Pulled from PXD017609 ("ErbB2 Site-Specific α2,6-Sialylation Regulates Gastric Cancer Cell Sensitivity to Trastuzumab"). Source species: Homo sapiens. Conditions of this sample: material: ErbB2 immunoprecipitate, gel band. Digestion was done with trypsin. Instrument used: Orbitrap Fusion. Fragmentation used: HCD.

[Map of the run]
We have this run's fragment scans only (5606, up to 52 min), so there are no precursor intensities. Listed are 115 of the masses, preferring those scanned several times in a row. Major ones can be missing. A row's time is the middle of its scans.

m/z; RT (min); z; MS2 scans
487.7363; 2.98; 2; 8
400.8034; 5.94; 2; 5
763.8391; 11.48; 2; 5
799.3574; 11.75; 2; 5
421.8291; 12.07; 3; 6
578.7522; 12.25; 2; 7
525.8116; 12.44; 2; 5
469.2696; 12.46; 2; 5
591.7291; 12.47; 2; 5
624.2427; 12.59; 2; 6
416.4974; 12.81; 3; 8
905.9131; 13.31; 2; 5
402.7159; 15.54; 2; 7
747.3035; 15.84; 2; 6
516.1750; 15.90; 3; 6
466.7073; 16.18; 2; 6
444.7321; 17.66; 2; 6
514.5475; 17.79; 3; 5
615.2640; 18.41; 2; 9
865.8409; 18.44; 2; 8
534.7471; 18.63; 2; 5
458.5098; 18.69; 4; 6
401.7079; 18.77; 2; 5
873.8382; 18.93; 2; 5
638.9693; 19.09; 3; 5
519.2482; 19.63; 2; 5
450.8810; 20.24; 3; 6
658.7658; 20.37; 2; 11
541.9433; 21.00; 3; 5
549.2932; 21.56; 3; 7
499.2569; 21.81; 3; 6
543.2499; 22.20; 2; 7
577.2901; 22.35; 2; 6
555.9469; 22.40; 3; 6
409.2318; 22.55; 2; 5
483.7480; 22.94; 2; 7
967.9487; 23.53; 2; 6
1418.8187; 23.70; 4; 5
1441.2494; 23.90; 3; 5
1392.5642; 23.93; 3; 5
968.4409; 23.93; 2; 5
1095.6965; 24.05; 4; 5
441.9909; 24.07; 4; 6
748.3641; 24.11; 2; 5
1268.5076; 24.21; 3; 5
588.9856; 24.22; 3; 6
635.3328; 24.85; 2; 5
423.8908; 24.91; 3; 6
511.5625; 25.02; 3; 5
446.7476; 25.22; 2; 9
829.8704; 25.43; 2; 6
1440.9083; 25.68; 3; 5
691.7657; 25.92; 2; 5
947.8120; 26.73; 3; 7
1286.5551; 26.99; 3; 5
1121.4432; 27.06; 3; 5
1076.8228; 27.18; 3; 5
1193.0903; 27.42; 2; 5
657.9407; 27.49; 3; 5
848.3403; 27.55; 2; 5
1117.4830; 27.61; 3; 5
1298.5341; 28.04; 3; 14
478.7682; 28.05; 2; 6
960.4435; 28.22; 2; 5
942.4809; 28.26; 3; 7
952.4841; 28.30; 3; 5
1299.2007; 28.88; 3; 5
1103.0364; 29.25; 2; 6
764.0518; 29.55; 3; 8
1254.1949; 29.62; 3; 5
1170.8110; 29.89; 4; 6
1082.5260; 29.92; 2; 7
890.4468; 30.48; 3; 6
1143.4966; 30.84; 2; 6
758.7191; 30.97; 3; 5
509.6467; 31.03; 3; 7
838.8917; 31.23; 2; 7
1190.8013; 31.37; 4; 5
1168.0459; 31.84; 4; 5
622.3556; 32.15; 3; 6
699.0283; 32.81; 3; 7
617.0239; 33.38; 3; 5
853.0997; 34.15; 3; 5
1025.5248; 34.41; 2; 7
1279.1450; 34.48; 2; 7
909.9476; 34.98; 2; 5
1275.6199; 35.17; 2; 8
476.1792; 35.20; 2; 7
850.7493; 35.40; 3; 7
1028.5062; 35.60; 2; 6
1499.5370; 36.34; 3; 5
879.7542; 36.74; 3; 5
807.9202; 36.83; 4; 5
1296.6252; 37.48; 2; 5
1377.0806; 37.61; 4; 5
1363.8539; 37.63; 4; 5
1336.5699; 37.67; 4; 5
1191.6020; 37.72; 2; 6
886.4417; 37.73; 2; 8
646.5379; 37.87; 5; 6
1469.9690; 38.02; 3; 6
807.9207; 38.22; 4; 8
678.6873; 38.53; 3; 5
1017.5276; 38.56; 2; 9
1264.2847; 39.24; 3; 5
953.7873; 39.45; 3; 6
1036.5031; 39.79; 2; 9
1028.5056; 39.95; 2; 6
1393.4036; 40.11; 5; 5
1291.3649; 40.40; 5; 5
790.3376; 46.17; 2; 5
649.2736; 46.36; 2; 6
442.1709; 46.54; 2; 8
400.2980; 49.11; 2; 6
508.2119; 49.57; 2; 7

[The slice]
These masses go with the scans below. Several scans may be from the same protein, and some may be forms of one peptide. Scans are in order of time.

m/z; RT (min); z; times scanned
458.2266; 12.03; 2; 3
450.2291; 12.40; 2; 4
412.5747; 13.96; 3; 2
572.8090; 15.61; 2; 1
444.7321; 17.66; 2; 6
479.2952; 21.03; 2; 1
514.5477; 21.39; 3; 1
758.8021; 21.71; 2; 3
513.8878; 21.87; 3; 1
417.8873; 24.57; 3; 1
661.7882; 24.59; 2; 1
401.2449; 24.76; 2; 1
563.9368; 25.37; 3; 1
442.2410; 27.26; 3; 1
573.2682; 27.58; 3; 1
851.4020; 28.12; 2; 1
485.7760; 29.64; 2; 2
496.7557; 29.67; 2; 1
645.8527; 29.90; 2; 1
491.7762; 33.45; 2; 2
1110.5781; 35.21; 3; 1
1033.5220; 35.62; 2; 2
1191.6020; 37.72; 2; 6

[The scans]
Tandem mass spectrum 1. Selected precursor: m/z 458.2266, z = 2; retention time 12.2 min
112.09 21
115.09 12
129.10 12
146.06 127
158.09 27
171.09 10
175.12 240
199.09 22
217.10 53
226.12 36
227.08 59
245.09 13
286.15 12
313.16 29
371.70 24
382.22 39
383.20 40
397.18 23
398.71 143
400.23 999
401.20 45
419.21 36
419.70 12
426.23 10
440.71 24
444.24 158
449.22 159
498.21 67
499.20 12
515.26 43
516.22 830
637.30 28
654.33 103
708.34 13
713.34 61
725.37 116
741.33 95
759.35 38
Peak identities:
175.12 y1 +R
400.23 y3 +PQ
515.26 y4 +D
371.70 y6++ +AR
245.09 b2 +(ac)-MA
401.20 b3 +R
516.22 b4 +D
741.33 b6 +PQ
158.09 y1-NH3
286.15 y2-NH3
382.22 y3-H2O
383.20 y3-NH3
654.33 y5-NH3
725.37 y6-NH3
227.08 b2-H2O
498.21 b4-H2O
499.20 b4-NH3
146.06 a1
217.10 a2
713.34 a6
449.22 p-H2O++
226.12 internal PQ
112.09 imm R-NH3
Likeliest peptide: (ac)-MARDPQR
Conf.: 90%
Also possible: none in contention
Source protein: Receptor tyrosine-protein kinase erbB-2 (ERBB2, P04626) (or a close relative)

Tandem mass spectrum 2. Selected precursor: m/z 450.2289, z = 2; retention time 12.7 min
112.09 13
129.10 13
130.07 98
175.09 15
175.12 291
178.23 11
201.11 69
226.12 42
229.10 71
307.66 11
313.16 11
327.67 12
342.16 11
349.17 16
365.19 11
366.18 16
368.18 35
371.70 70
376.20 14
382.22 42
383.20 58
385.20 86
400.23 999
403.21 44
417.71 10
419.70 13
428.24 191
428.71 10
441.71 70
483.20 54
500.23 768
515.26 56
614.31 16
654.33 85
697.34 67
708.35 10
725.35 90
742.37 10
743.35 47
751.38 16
Compared with scan 1, this peptide measures about 16.00 Da lighter. The peaks in common include that scan's y1, y3, y4 and y6++. Moved by the same mass: that scan's b2 to 229.10, b3 to 385.20, b4 to 500.23.
Peak identities:
175.12 y1 +R
400.23 y3 +PQ
515.26 y4 +D
371.70 y6++ +AR
229.10 b2 +(+26)-MA
385.20 b3 +R
500.23 b4 +D
382.22 y3-H2O
383.20 y3-NH3
654.33 y5-NH3
327.67 y5-NH3++
368.18 b3-NH3
483.20 b4-NH3
130.07 a1
201.11 a2
441.71 p-NH3++
226.12 internal PQ
112.09 imm R-NH3
Likeliest peptide: (+26)-MARDPQR
Conf.: 85%
Also possible: other (15%)
Source protein: Receptor tyrosine-protein kinase erbB-2 (ERBB2, P04626) (or a close relative)

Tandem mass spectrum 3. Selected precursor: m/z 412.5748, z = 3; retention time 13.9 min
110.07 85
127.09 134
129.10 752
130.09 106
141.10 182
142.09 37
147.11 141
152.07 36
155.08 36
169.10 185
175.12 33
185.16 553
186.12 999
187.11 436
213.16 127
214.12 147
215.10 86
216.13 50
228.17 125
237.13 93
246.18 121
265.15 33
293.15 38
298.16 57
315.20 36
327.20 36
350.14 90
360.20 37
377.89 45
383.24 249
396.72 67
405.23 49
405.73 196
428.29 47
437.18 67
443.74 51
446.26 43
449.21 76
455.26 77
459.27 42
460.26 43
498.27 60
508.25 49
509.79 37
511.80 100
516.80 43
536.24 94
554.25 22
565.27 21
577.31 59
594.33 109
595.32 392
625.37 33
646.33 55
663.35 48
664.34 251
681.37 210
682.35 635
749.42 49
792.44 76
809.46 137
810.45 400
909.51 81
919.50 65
Peak identities:
147.11 y1 +K
246.18 y2 +V
383.24 y3 +H
498.27 y4 +N(deam)
595.32 y5 +P
298.16 y5++
682.35 y6 +S
810.45 y7 +K
405.73 y7++
909.51 y8 +V
455.26 y8++
511.80 y9++ +L
214.12 b2 +NV
327.20 b3 +L
129.10 y1-H2O
130.09 y1-NH3
228.17 y2-H2O
664.34 y6-H2O
792.44 y7-H2O
396.72 y7-H2O++
446.26 y8-H2O++
186.12 a2
185.16 internal VL-CO
213.16 internal VL
216.13 internal KS
237.13 internal HV
315.20 internal VKS
350.14 internal PN(deam)H
428.29 internal LVKS
437.18 internal SPN(deam)H
449.21 internal PN(deam)HV
110.07 imm H
Likeliest peptide: NVLVKSPN(deam)HVK
Conf.: 99%
Also possible: none in contention
Source protein: Receptor tyrosine-protein kinase erbB-2 (ERBB2, P04626) (or a close relative)

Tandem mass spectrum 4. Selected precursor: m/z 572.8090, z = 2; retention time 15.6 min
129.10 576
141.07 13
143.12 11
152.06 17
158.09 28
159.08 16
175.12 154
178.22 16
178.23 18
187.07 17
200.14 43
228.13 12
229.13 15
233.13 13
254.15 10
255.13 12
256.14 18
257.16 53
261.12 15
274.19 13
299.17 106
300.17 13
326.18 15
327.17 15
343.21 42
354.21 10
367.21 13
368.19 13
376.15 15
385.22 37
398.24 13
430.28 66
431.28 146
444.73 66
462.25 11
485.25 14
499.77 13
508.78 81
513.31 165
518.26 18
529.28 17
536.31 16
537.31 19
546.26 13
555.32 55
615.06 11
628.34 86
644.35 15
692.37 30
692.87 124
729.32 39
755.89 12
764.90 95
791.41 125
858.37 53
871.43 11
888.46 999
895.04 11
Peak identities:
175.12 y1 +R
343.21 y3 +PA
513.31 y5 +GI
628.34 y6 +D
791.41 y7 +Y
888.46 y8 +P
444.73 y8++
508.78 y9++ +K
257.16 b3 +GAK
354.21 b4 +P
158.09 y1-NH3
229.13 y2-NH3
326.18 y3-NH3
871.43 y8-NH3
499.77 y9-H2O++
200.14 internal AK
233.13 internal PY-CO
261.12 internal PY
376.15 internal PYD
546.26 internal PYDGI
Likeliest peptide: GAKPYDGIPAR
Conf.: 99%
Also possible: none in contention
Source protein: Receptor tyrosine-protein kinase erbB-2 (ERBB2, P04626)

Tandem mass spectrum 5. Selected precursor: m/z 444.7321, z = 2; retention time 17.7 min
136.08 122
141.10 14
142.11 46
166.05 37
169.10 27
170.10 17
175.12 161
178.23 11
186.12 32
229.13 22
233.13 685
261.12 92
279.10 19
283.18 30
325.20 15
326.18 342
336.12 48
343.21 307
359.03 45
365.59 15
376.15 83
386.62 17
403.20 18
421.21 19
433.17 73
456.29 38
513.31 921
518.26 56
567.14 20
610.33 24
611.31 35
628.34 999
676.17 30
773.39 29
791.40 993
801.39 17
Against scan 4, the neutral mass is about 256.15 Da lighter. Shared peaks include that scan's y1, y3, y5, y6 and y7.
Peak identities:
175.12 y1 +R
343.21 y3 +PA
456.29 y4 +I
513.31 y5 +G
628.34 y6 +D
791.40 y7 +Y
261.12 b2 +PY
376.15 b3 +D
433.17 b4 +G
229.13 y2-NH3
325.20 y3-H2O
326.18 y3-NH3
610.33 y6-H2O
611.31 y6-NH3
773.39 y7-H2O
233.13 a2
141.10 internal PA-CO
169.10 internal PA
279.10 internal YD
336.12 internal YDG
136.08 imm Y
Likeliest peptide: PYDGIPAR
Conf.: 99%
Also possible: none in contention
Source protein: Receptor tyrosine-protein kinase erbB-2 (ERBB2, P04626)

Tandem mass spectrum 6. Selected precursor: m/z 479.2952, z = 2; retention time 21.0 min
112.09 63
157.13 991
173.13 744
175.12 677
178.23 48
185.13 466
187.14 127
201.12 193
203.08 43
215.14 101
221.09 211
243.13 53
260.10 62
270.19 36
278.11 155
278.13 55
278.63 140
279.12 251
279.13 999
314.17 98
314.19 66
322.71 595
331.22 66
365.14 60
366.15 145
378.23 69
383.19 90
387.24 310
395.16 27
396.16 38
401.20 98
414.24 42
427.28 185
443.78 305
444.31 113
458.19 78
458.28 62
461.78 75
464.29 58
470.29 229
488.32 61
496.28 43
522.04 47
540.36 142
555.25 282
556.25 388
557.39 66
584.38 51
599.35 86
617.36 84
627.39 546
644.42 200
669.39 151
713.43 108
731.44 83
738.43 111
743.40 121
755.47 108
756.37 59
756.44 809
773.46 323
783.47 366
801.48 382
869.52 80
Peak identities:
175.12 y1 +R
331.22 y2 +R
444.31 y3 +L
557.39 y4 +I
644.42 y5 +S
322.71 y5++
773.46 y6 +E
387.24 y6++
443.78 y7++ +L
185.13 b2 +AL
314.17 b3 +E
401.20 b4 +S
783.47 b7 +ILR
314.19 y2-NH3
427.28 y3-NH3
540.36 y4-NH3
627.39 y5-NH3
756.44 y6-NH3
378.23 y6-H2O++
869.52 y7-NH3
383.19 b4-H2O
496.28 b5-H2O
157.13 a2
470.29 p-H2O++
173.13 internal SI-CO
201.12 internal SI
215.14 internal LE-CO
243.13 internal LE
270.19 internal LR
112.09 imm R-NH3
Likeliest peptide: ALESILRR
Conf.: 99%
Also possible: none in contention
Source protein: Receptor tyrosine-protein kinase erbB-2 (ERBB2, P04626)

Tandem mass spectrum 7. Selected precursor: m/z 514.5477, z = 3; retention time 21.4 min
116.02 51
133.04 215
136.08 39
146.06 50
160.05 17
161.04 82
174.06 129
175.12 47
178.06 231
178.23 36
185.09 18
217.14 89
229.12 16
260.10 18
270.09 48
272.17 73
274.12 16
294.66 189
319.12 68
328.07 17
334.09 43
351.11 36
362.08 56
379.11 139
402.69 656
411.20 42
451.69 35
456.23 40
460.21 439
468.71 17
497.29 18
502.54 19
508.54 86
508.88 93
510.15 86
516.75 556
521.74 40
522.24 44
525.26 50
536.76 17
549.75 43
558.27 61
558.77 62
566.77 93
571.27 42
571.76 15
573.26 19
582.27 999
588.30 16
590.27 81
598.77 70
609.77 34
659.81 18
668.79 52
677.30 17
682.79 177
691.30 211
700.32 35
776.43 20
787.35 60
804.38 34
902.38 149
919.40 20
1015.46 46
Peak identities:
175.12 y1 +R
272.17 y2 +P
588.30 y4 +C(cam)R
294.66 y4++
804.38 y6 +SE
402.69 y6++
919.40 y7 +D
460.21 y7++
516.75 y8++ +I
582.27 y9++ +M
691.30 y10++ +W(diox)
379.11 b2 +C(cam)W(diox)
510.15 b3 +M
571.27 y4-NH3
700.32 y5-NH3
787.35 y6-NH3
902.38 y7-NH3
451.69 y7-NH3++
1015.46 y8-NH3
573.26 y9-H2O++
682.79 y10-NH3++
133.04 a1
351.11 a2
508.54 p-H2O+++
229.12 internal ID
508.88 p-H2O+++ isotope
Likeliest peptide: C(cam)W(diox)MIDSEC(cam)RPR
Conf.: 90%
Also possible: none in contention
Source protein: Receptor tyrosine-protein kinase erbB-2 (ERBB2, P04626)

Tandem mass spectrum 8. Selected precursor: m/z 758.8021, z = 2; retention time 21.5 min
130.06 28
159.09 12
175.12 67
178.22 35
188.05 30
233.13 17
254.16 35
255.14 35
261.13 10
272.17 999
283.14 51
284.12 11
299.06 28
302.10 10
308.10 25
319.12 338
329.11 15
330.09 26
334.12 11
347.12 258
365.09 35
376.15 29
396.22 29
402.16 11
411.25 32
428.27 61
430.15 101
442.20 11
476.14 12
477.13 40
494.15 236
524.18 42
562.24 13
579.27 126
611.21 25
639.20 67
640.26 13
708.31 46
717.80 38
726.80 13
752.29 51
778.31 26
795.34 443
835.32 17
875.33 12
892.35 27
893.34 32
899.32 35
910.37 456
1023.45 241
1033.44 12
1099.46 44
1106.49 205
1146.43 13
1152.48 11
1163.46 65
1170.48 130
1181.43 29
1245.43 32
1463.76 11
Peak identities:
175.12 y1 +R
272.17 y2 +P
428.27 y3 +R
579.27 y4 +C(triox)
708.31 y5 +E
795.34 y6 +S
910.37 y7 +D
1023.45 y8 +I
1170.48 y9 +M(ox)
347.12 b2 +C(cam)W
494.15 b3 +M(ox)
1245.43 b9
254.16 y2-H2O
255.14 y2-NH3
411.25 y3-NH3
562.24 y4-NH3
778.31 y6-NH3
892.35 y7-H2O
893.34 y7-NH3
1106.49 y9-CH4SO
1152.48 y9-H2O
329.11 b2-H2O
430.15 b3-CH4SO
476.14 b3-H2O
1181.43 b9-CH4SO
319.12 a2
726.80 p-CH4SO++
233.13 internal M(ox)I-CO
261.13 internal M(ox)I
308.10 internal C(triox)R
334.12 internal WM(ox)
376.15 internal M(ox)ID
524.18 internal SEC(triox)R
159.09 imm W
Likeliest peptide: C(cam)WM(ox)IDSEC(triox)RPR
Conf.: 90%
Also possible: none in contention
Source protein: Receptor tyrosine-protein kinase erbB-2 (ERBB2, P04626)

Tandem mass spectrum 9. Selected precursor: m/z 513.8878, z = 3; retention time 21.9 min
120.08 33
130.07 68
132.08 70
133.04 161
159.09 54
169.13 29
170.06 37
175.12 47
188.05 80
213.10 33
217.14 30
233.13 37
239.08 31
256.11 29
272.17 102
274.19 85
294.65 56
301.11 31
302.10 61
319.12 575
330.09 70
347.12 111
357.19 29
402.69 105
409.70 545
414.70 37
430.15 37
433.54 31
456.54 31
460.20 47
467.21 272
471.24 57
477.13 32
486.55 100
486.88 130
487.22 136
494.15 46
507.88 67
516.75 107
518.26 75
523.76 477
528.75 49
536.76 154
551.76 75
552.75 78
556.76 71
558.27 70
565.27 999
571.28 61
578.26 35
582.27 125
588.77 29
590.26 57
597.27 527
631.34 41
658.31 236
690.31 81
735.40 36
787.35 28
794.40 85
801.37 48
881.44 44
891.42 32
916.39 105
Compared with scan 8, this peptide measures about 23.05 Da heavier. The peaks in common include scan 8's b2, b3, y1 and y2.
Peak identities:
175.12 y1 +R
272.17 y2 +P
294.65 y4++ +C(cam)R
409.70 y6++ +SE(me)
467.21 y7++ +D
523.76 y8++ +I
597.27 y9++ +M(ox)
690.31 y10++ +W
347.12 b2 +C(cam)W
494.15 b3 +M(ox)
571.28 y4-NH3
801.37 y6-NH3
916.39 y7-NH3
565.27 y9-CH4SO++
658.31 y10-CH4SO++
430.15 b3-CH4SO
133.04 a1
319.12 a2
507.88 p-H2O+++
159.09 imm W
Likeliest peptide: C(cam)WM(ox)IDSE(me)C(cam)RPR
Conf.: 85%
Also possible: other (15%)
Source protein: Receptor tyrosine-protein kinase erbB-2 (ERBB2, P04626)

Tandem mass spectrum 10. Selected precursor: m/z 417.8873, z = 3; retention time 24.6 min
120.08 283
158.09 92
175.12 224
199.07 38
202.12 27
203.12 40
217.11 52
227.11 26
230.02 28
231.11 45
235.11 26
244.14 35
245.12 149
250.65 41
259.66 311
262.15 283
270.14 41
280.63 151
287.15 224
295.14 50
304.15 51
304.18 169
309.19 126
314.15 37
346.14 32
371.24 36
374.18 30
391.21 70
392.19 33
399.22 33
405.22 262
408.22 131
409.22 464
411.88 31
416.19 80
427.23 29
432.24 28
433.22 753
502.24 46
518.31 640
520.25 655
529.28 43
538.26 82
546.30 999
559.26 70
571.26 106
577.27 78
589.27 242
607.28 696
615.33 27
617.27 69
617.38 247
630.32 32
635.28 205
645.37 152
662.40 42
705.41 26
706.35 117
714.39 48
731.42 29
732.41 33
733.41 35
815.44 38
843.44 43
Peak identities:
175.12 y1 +R
262.15 y2 +S
409.22 y3 +F
520.25 y4 +E(-h2o)
607.28 y5 +S
304.15 y5++
706.35 y6 +V
304.18 b2 +FR
433.22 b3 +E
217.11 b3++
546.30 b4 +L
645.37 b5 +V
732.41 b6 +S
843.44 b7 +E(-h2o)
158.09 y1-NH3
244.14 y2-H2O
245.12 y2-NH3
391.21 y3-H2O
392.19 y3-NH3
502.24 y4-H2O
589.27 y5-H2O
295.14 y5-H2O++
287.15 b2-NH3
416.19 b3-NH3
529.28 b4-NH3
714.39 b6-H2O
405.22 a3
518.31 a4
617.38 a5
815.44 a7
411.88 p-H2O+++
199.07 internal SE(-h2o)
235.11 internal FS
346.14 internal SE(-h2o)F
120.08 imm F
Likeliest peptide: FRELVSE(-h2o)FSR
Conf.: 75%
Also possible: FRELVS(-h2o)EFSR (10%)
The site of the modification is ambiguous.
Source protein: Receptor tyrosine-protein kinase erbB-2 (ERBB2, P04626)

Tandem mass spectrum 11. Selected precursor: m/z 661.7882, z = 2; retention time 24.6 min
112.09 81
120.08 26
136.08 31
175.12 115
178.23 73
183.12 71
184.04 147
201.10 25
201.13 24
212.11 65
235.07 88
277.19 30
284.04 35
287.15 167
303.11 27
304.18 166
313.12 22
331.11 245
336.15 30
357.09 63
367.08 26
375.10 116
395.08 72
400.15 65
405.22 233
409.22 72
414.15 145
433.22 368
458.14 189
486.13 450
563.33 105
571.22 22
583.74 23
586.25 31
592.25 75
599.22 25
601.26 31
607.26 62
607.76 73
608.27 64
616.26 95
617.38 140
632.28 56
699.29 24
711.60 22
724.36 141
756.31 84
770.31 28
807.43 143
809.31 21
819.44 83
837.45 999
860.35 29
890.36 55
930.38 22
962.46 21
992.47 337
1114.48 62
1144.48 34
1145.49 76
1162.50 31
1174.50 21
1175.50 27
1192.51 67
Peak identities:
175.12 y1 +R
409.22 y3 +FS
724.36 y6 +VSE
837.45 y7 +L
1175.50 y9 +RE(fe)
304.18 b2 +FR
486.13 b3 +E(fe)
599.22 b4 +L
608.27 y5-NH3
819.44 y7-H2O
287.15 b2-NH3
458.14 a3
571.22 a4
112.09 imm R-NH3
120.08 imm F
Likeliest peptide: FRELVSEFSR + an iron(III) ion in place of three protons (+52.911 Da) (site open)
Conf.: 90%
Also possible: none in contention
Source protein: Receptor tyrosine-protein kinase erbB-2 (ERBB2, P04626)

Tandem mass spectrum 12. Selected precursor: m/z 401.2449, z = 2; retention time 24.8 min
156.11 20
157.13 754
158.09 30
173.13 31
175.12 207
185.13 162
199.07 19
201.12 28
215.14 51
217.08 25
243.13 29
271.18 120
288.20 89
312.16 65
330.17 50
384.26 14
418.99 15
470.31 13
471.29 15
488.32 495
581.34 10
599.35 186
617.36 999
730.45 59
Against scan 6, the neutral mass is about 156.10 Da lighter. The peaks in common include that scan's b2 and y1. Shifted by that mass: scan 6's y3 to 288.20 (y2 here), y5 to 488.32 (y4 here), y6 to 617.36 (y5 here).
Peak identities:
175.12 y1 +R
288.20 y2 +L
488.32 y4 +SI
617.36 y5 +E
730.45 y6 +L
185.13 b2 +AL
158.09 y1-NH3
271.18 y2-NH3
384.26 y3-NH3
470.31 y4-H2O
471.29 y4-NH3
599.35 y5-H2O
157.13 a2
173.13 internal SI-CO
199.07 internal ES-H2O
201.12 internal SI
215.14 internal LE-CO
217.08 internal ES
243.13 internal LE
312.16 internal LES-H2O
330.17 internal LES
Likeliest peptide: ALESILR
Conf.: 99%
Also possible: none in contention
Source protein: Receptor tyrosine-protein kinase erbB-2 (ERBB2, P04626)

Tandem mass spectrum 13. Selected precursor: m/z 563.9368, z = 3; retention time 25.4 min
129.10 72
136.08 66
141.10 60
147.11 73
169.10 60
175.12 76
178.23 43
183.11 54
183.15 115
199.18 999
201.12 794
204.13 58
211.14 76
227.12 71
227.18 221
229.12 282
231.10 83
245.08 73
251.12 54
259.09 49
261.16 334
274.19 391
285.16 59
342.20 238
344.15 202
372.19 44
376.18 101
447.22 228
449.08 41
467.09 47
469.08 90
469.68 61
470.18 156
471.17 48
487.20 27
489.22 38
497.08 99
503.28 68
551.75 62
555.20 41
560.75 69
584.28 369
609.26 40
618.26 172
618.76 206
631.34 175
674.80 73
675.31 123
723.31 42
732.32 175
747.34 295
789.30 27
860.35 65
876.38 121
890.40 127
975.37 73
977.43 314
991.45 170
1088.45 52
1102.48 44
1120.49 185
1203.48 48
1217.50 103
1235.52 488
Peak identities:
147.11 y1 +K
204.13 y2 +G
261.16 y3 +G
376.18 y4 +D
447.22 y5 +A
584.28 y6 +H
747.34 y7 +Y
876.38 y8 +E
977.43 y9 +T
489.22 y9++
1120.49 y10 +E(me)
560.75 y10++
1235.52 y11 +D
618.26 y11++
674.80 y12++ +I
732.32 y13++ +D
227.18 b2 +LL
342.20 b3 +D
129.10 y1-H2O
1102.48 y10-H2O
551.75 y10-H2O++
1217.50 y11-H2O
609.26 y11-H2O++
723.31 y13-H2O++
199.18 a2
201.12 internal LD-CO
229.12 internal LD
231.10 internal TE
259.09 internal DE(me)
344.15 internal DID
487.20 internal DIDE(me)
136.08 imm Y
618.76 y11++ isotope
Likeliest peptide: LLDIDE(me)TEYHADGGK
Conf.: 65%
Also possible: LLDIDETE(me)YHADGGK (20%)
The site of the modification is ambiguous.
Source protein: Receptor tyrosine-protein kinase erbB-2 (ERBB2, P04626)

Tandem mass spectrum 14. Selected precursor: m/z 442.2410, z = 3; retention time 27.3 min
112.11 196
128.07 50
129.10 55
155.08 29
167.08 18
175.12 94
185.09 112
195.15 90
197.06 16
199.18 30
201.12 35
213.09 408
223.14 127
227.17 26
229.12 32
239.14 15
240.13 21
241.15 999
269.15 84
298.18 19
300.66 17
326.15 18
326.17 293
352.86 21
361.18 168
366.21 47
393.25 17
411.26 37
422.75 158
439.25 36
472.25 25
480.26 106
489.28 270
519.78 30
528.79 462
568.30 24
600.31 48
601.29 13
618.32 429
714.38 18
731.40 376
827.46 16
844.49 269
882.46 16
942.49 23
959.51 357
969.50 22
Peak identities:
175.12 y1 +R
361.18 y3 +GE
489.28 y4 +K
618.32 y5 +E
731.40 y6 +L
844.49 y7 +L
422.75 y7++
959.51 y8 +D
480.26 y8++
528.79 y9++ +P
352.86 y9+++
269.15 b2 +(+26)-EI
366.21 b3 +P
472.25 y4-NH3
600.31 y5-H2O
601.29 y5-NH3
300.66 y5-H2O++
714.38 y6-NH3
827.46 y7-NH3
942.49 y8-NH3
519.78 y9-H2O++
128.07 a1
241.15 a2
185.09 internal PD-CO
199.18 internal LL-CO
201.12 internal DL-CO
213.09 internal PD
227.17 internal LL
229.12 internal DL
326.17 internal IPD
439.25 internal IPDL
568.30 internal PDLLE
Likeliest peptide: (+26)-EIPDLLEKGER
Conf.: 85%
Also possible: other (15%)
Source protein: Receptor tyrosine-protein kinase erbB-2 (ERBB2, P04626) (or a close relative)

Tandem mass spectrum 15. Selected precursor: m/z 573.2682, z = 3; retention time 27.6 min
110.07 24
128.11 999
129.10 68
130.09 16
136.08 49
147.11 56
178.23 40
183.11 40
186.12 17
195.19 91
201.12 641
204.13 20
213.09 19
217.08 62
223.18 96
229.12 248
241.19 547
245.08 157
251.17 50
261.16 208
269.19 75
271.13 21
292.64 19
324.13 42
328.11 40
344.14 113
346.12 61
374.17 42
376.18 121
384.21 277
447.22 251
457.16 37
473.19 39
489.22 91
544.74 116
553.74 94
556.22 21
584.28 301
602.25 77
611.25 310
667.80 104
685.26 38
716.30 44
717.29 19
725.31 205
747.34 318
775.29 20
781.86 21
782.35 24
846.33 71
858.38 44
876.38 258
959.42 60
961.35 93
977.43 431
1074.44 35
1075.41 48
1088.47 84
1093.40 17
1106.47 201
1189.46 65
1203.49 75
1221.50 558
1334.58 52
Peak identities:
147.11 y1 +K
204.13 y2 +G
261.16 y3 +G
376.18 y4 +D
447.22 y5 +A
584.28 y6 +H
292.64 y6++
747.34 y7 +Y
374.17 y7++
876.38 y8 +E
977.43 y9 +T
489.22 y9++
1106.47 y10 +E
553.74 y10++
1221.50 y11 +D
611.25 y11++
1334.58 y12 +I
667.80 y12++
725.31 y13++ +D
781.86 y14++ +L
269.19 b2 +(ac)-LL
384.21 b3 +D
129.10 y1-H2O
130.09 y1-NH3
186.12 y2-H2O
858.38 y8-H2O
959.42 y9-H2O
1088.47 y10-H2O
544.74 y10-H2O++
1203.49 y11-H2O
602.25 y11-H2O++
716.30 y13-H2O++
251.17 b2-H2O
128.11 a1
241.19 a2
201.12 internal LD-CO
217.08 internal DE-CO
229.12 internal LD
245.08 internal DE
324.13 internal HAD
328.11 internal DET-H2O
344.14 internal DID
346.12 internal DET
473.19 internal DIDE
110.07 imm H
136.08 imm Y
782.35 y14++ isotope
Likeliest peptide: (ac)-LLDIDETEYHADGGK
Conf.: 85%
Also possible: other (15%)
Source protein: Receptor tyrosine-protein kinase erbB-2 (ERBB2, P04626)

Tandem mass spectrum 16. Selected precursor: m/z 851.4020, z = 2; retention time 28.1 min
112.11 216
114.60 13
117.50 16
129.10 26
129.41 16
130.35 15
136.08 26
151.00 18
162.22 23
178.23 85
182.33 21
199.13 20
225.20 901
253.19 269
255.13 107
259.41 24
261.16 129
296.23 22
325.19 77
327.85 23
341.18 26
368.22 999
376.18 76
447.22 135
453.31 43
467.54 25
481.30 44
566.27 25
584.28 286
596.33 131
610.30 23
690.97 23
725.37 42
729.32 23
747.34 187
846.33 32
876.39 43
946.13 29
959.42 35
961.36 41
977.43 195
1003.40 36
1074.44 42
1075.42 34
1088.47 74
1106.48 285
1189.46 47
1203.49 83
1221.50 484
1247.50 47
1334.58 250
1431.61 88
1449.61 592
Against scan 15, this peptide measures about 15.99 Da lighter. The peaks in common include that scan's y5, y6, y7, y8, y9, y10, y11 and y12. Shifted by that mass: scan 15's b2 to 253.19, b3 to 368.22.
Peak identities:
261.16 y3 +GGK
376.18 y4 +D
447.22 y5 +A
584.28 y6 +H
747.34 y7 +Y
876.39 y8 +E
977.43 y9 +T
1106.48 y10 +E
1221.50 y11 +D
1334.58 y12 +I
1449.61 y13 +D
253.19 b2 +(+26)-LL
368.22 b3 +D
481.30 b4 +I
596.33 b5 +D
725.37 b6 +E
129.10 y1-H2O
566.27 y6-H2O
729.32 y7-H2O
959.42 y9-H2O
1088.47 y10-H2O
1203.49 y11-H2O
1431.61 y13-H2O
112.11 a1
225.20 a2
453.31 a4
136.08 imm Y
Likeliest peptide: (+26)-LLDIDETEYHADGGK
Conf.: 85%
Also possible: other (15%)
Source protein: Receptor tyrosine-protein kinase erbB-2 (ERBB2, P04626)

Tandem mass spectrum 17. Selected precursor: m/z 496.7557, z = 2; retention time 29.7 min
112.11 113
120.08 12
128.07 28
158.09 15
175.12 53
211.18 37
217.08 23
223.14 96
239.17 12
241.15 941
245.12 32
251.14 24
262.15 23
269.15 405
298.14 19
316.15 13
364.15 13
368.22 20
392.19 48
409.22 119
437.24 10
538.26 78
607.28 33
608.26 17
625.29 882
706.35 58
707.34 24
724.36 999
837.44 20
Compared with scan 11, the neutral mass is about 330.06 Da lighter. Shared peaks include that scan's y1, y3, y6 and y7. Shifted by that mass: that scan's b4 to 269.15 (b2 here).
Peak identities:
175.12 y1 +R
262.15 y2 +S
409.22 y3 +F
538.26 y4 +E
625.29 y5 +S
724.36 y6 +V
837.44 y7 +L
269.15 b2 +(+26)-EL
368.22 b3 +V
158.09 y1-NH3
245.12 y2-NH3
392.19 y3-NH3
607.28 y5-H2O
608.26 y5-NH3
706.35 y6-H2O
707.34 y6-NH3
251.14 b2-H2O
437.24 b4-H2O
128.07 a1
241.15 a2
217.08 internal SE
298.14 internal VSE-H2O
316.15 internal VSE
364.15 internal SEF
120.08 imm F
Likeliest peptide: (+26)-ELVSEFSR
Conf.: 90%
Also possible: none in contention
Source protein: Receptor tyrosine-protein kinase erbB-2 (ERBB2, P04626)

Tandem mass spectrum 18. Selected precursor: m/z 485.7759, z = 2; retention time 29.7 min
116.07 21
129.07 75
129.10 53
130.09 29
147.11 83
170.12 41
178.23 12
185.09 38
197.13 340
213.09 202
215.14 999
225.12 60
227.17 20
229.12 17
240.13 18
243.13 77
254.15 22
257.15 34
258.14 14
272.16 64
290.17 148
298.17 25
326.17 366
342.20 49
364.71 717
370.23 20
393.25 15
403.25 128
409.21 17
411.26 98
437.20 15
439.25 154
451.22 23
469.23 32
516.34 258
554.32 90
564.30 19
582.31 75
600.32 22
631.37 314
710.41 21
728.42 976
Peak identities:
147.11 y1 +K
290.17 y2 +E(me)
403.25 y3 +L
516.34 y4 +L
631.37 y5 +D
728.42 y6 +P
364.71 y6++
243.13 b2 +EI
129.10 y1-H2O
130.09 y1-NH3
272.16 y2-H2O
710.41 y6-H2O
225.12 b2-H2O
437.20 b4-H2O
215.14 a2
185.09 internal PD-CO
213.09 internal PD
227.17 internal LL
229.12 internal DL
257.15 internal LE(me)
326.17 internal IPD
342.20 internal DLL
370.23 internal LLE(me)
439.25 internal IPDL
582.31 internal PDLLE(me)
Likeliest peptide: EIPDLLE(me)K
Conf.: 90%
Also possible: none in contention
Source protein: Receptor tyrosine-protein kinase erbB-2 (ERBB2, P04626) (or a close relative)

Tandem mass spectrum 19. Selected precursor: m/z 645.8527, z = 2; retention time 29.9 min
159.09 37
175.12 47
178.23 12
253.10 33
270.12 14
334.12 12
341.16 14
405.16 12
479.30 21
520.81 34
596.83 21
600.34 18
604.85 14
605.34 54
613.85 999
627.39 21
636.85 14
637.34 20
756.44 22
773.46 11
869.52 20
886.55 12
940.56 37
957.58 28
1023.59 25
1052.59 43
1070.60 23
Peak identities:
175.12 y1 +R
773.46 y6
886.55 y7 +L
957.58 y8 +A
479.30 y8++
334.12 b2 +WM(ox)
405.16 b3 +A
627.39 y5-NH3
756.44 y6-NH3
869.52 y7-NH3
940.56 y8-NH3
270.12 b2-CH4SO
341.16 b3-CH4SO
1052.59 b9-CH4SO
613.85 p-CH4SO++
636.85 p-H2O++
637.34 p-NH3++
159.09 imm W
Likeliest peptide: WM(ox)ALESILRR
Conf.: 85%
Also possible: other (15%)
Source protein: Receptor tyrosine-protein kinase erbB-2 (ERBB2, P04626)

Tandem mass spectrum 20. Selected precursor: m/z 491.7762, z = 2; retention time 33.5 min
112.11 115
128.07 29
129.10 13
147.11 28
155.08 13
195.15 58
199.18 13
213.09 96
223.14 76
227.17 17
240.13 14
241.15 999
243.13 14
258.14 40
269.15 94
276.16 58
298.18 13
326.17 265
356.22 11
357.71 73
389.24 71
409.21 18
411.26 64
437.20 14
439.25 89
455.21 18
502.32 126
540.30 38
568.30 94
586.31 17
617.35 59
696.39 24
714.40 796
Relative to scan 14, the neutral mass is about 342.16 Da lighter. The peaks in common include that scan's b2. Moved by the same mass: scan 14's y4 to 147.11 (y1 here), y5 to 276.16 (y2 here), y6 to 389.24 (y3 here), y7 to 502.32 (y4 here), y8 to 617.35 (y5 here).
Peak identities:
147.11 y1 +K
276.16 y2 +E
389.24 y3 +L
502.32 y4 +L
617.35 y5 +D
714.40 y6 +P
357.71 y6++
269.15 b2 +(+26)-EI
129.10 y1-H2O
258.14 y2-H2O
696.39 y6-H2O
128.07 a1
241.15 a2
199.18 internal LL-CO
213.09 internal PD
227.17 internal LL
243.13 internal LE
326.17 internal IPD
356.22 internal LLE
439.25 internal IPDL
568.30 internal PDLLE
Likeliest peptide: (+26)-EIPDLLEK
Conf.: 85%
Also possible: other (15%)
Source protein: Receptor tyrosine-protein kinase erbB-2 (ERBB2, P04626) (or a close relative)

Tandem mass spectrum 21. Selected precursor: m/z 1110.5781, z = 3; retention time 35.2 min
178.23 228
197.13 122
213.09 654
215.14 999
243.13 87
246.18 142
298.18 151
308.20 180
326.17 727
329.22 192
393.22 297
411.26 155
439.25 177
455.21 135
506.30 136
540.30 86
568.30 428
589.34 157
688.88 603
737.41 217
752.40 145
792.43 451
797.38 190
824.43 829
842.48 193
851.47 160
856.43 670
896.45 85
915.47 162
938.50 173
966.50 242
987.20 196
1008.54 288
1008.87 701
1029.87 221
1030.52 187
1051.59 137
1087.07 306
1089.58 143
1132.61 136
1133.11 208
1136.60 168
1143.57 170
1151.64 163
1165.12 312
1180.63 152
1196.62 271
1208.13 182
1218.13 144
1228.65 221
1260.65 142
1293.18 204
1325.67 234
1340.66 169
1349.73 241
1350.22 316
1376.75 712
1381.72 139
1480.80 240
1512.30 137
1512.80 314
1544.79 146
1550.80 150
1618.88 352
Peak identities:
246.18 y2 +VK
393.22 y3 +M(ox)
506.30 y4 +I
915.47 y7 +VYM(ox)
1143.57 y9 +ID
856.43 y14++
1260.65 y21++
1381.72 y23++ +LE
1029.87 y26+++ +PDL
243.13 b2 +EI
455.21 b4 +PD
568.30 b5 +L
1618.88 b14
1208.13 b21++
329.22 y3-CH4SO
589.34 y5-CH4SO
752.40 y6-CH4SO
851.47 y7-CH4SO
966.50 y8-CH4SO
1180.63 y10-CH4SO
1340.66 y11-CH4SO
1550.80 y13-CH4SO
824.43 y14-CH4SO++
1228.65 y21-CH4SO++
1376.75 b12-NH3
688.88 b12-NH3++
737.41 b13-NH3++
215.14 a2
540.30 a5
308.20 internal PPI
326.17 internal IPD
439.25 internal IPDL
Likeliest peptide: EIPDLLEKGERLPQPPIC(cam)TIDVYM(ox)IM(ox)VK
Conf.: 90%
Also possible: none in contention
Source protein: Receptor tyrosine-protein kinase erbB-2 (ERBB2, P04626)

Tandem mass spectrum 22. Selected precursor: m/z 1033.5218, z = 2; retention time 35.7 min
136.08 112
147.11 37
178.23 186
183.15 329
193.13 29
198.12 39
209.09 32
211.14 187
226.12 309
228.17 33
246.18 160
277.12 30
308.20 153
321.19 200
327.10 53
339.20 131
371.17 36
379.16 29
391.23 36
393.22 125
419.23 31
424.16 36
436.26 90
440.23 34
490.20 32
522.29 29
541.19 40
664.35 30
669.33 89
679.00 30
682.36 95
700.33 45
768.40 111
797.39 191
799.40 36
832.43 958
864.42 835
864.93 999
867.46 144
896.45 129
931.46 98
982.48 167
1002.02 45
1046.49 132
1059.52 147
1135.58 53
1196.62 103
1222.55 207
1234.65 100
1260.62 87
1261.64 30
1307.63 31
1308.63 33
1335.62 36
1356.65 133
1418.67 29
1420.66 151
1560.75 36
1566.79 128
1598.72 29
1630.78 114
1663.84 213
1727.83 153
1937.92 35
Peak identities:
147.11 y1 +K
246.18 y2 +V
393.22 y3 +M(ox)
669.33 y5 +M(diox)I
931.46 y7 +VY
1046.49 y8 +D
1260.62 y10 +TI
1420.66 y11 +C(cam)
1630.78 y13 +PI
1727.83 y14 +P
864.42 y14++
211.14 b2 +LP
339.20 b3 +Q
436.26 b4 +P
1135.58 b10
1234.65 b11 +V
1560.75 b13 +YM(diox)
228.17 y2-H2O
768.40 y6-CH4SO
867.46 y7-CH4SO
982.48 y8-CH4SO
1196.62 y10-CH4SO
1356.65 y11-CH4SO
1566.79 y13-CH4SO
1663.84 y14-CH4SO
832.43 y14-CH4SO++
193.13 b2-H2O
321.19 b3-H2O
419.23 b4-NH3
183.15 a2
308.20 internal PPI
371.17 internal PIC(cam)
424.16 internal M(diox)IM(ox)
490.20 internal C(cam)TID
541.19 internal DVYM(diox)
682.36 internal PPIC(cam)TI
700.33 internal PIC(cam)TID
136.08 imm Y
864.93 y14++ isotope
Likeliest peptide: LPQPPIC(cam)TIDVYM(diox)IM(ox)VK
Conf.: 90%
Also possible: none in contention
Source protein: Receptor tyrosine-protein kinase erbB-2 (ERBB2, P04626) (or a close relative)

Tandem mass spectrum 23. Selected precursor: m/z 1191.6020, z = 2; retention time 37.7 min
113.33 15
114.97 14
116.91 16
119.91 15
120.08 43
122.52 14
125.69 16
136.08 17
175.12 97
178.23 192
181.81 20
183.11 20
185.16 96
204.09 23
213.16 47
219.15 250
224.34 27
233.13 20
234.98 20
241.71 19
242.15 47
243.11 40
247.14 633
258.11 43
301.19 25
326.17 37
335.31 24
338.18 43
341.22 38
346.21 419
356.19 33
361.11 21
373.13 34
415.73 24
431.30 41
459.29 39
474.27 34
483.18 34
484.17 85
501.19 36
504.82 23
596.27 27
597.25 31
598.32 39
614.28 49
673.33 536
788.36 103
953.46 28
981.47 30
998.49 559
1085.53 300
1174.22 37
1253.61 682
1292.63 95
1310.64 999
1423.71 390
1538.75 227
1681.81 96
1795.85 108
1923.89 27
Peak identities:
175.12 y1 +R
338.18 y2 +Y
673.33 y5 +STF
788.36 y6 +D
998.49 y8 +PL
1085.53 y9 +S
1253.61 y11 +PA
1310.64 y12 +G
1423.71 y13 +L
1538.75 y14 +D
1681.81 y15 +E(me)
1795.85 y16 +N
247.14 b2 +FV
346.21 b3 +V
459.29 b4 +I
981.47 y8-NH3
1292.63 y12-H2O
953.46 y17-H2O++
219.15 a2
431.30 a4
185.16 internal VI-CO
213.16 internal VI
242.15 internal IQ
243.11 internal QN
258.11 internal NE(me)
326.17 internal PLD
341.22 internal VIQ
356.19 internal IQN
373.13 internal NE(me)D
501.19 internal QNE(me)D
120.08 imm F
136.08 imm Y
Likeliest peptide: FVVIQNE(me)DLGPASPLDSTFYR
Conf.: 90%
Also possible: none in contention
Source protein: Receptor tyrosine-protein kinase erbB-2 (ERBB2, P04626)

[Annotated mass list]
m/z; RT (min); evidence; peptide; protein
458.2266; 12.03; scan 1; (ac)-MARDPQR; ERBB2 (or a close relative)
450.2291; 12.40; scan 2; (+26)-MARDPQR; ERBB2 (or a close relative)
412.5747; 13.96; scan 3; NVLVKSPN(deam)HVK; ERBB2 (or a close relative)
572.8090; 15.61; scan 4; GAKPYDGIPAR; ERBB2
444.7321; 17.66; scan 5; PYDGIPAR; ERBB2
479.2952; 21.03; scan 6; ALESILRR; ERBB2
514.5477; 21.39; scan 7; C(cam)W(diox)MIDSEC(cam)RPR; ERBB2
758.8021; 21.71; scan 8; C(cam)WM(ox)IDSEC(triox)RPR; ERBB2
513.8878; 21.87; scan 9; C(cam)WM(ox)IDSE(me)C(cam)RPR; ERBB2
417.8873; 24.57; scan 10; FRELVSE(-h2o)FSR (site uncertain); ERBB2
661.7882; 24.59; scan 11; FRELVSEFSR + an iron(III) ion in place of three protons (+52.911 Da) (site open); ERBB2
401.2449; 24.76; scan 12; ALESILR; ERBB2
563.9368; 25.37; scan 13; LLDIDE(me)TEYHADGGK (site uncertain); ERBB2
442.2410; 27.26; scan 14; (+26)-EIPDLLEKGER; ERBB2 (or a close relative)
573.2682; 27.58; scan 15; (ac)-LLDIDETEYHADGGK; ERBB2
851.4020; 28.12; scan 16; (+26)-LLDIDETEYHADGGK; ERBB2
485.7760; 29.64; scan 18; EIPDLLE(me)K; ERBB2 (or a close relative)
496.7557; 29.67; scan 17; (+26)-ELVSEFSR; ERBB2
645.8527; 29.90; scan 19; WM(ox)ALESILRR; ERBB2
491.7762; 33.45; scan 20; (+26)-EIPDLLEK; ERBB2 (or a close relative)
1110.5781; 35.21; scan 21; EIPDLLEKGERLPQPPIC(cam)TIDVYM(ox)IM(ox)VK; ERBB2
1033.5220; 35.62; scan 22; LPQPPIC(cam)TIDVYM(diox)IM(ox)VK; ERBB2 (or a close relative)
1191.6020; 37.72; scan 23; FVVIQNE(me)DLGPASPLDSTFYR; ERBB2

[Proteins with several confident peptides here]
- Scans 1, 2, 3, 4, 5, 6, 7, 8, 9, 10, 11, 12, 13, 14, 15, 16, 17, 18, 19, 20, 21, 22 and 23: 16 peptides of Receptor tyrosine-protein kinase erbB-2 (ERBB2, P04626). These scans cover residues 850-860, 869-883, 888-897 and 919-1006 of its 1255 residues. 5 of the peptides could also come from a close relative.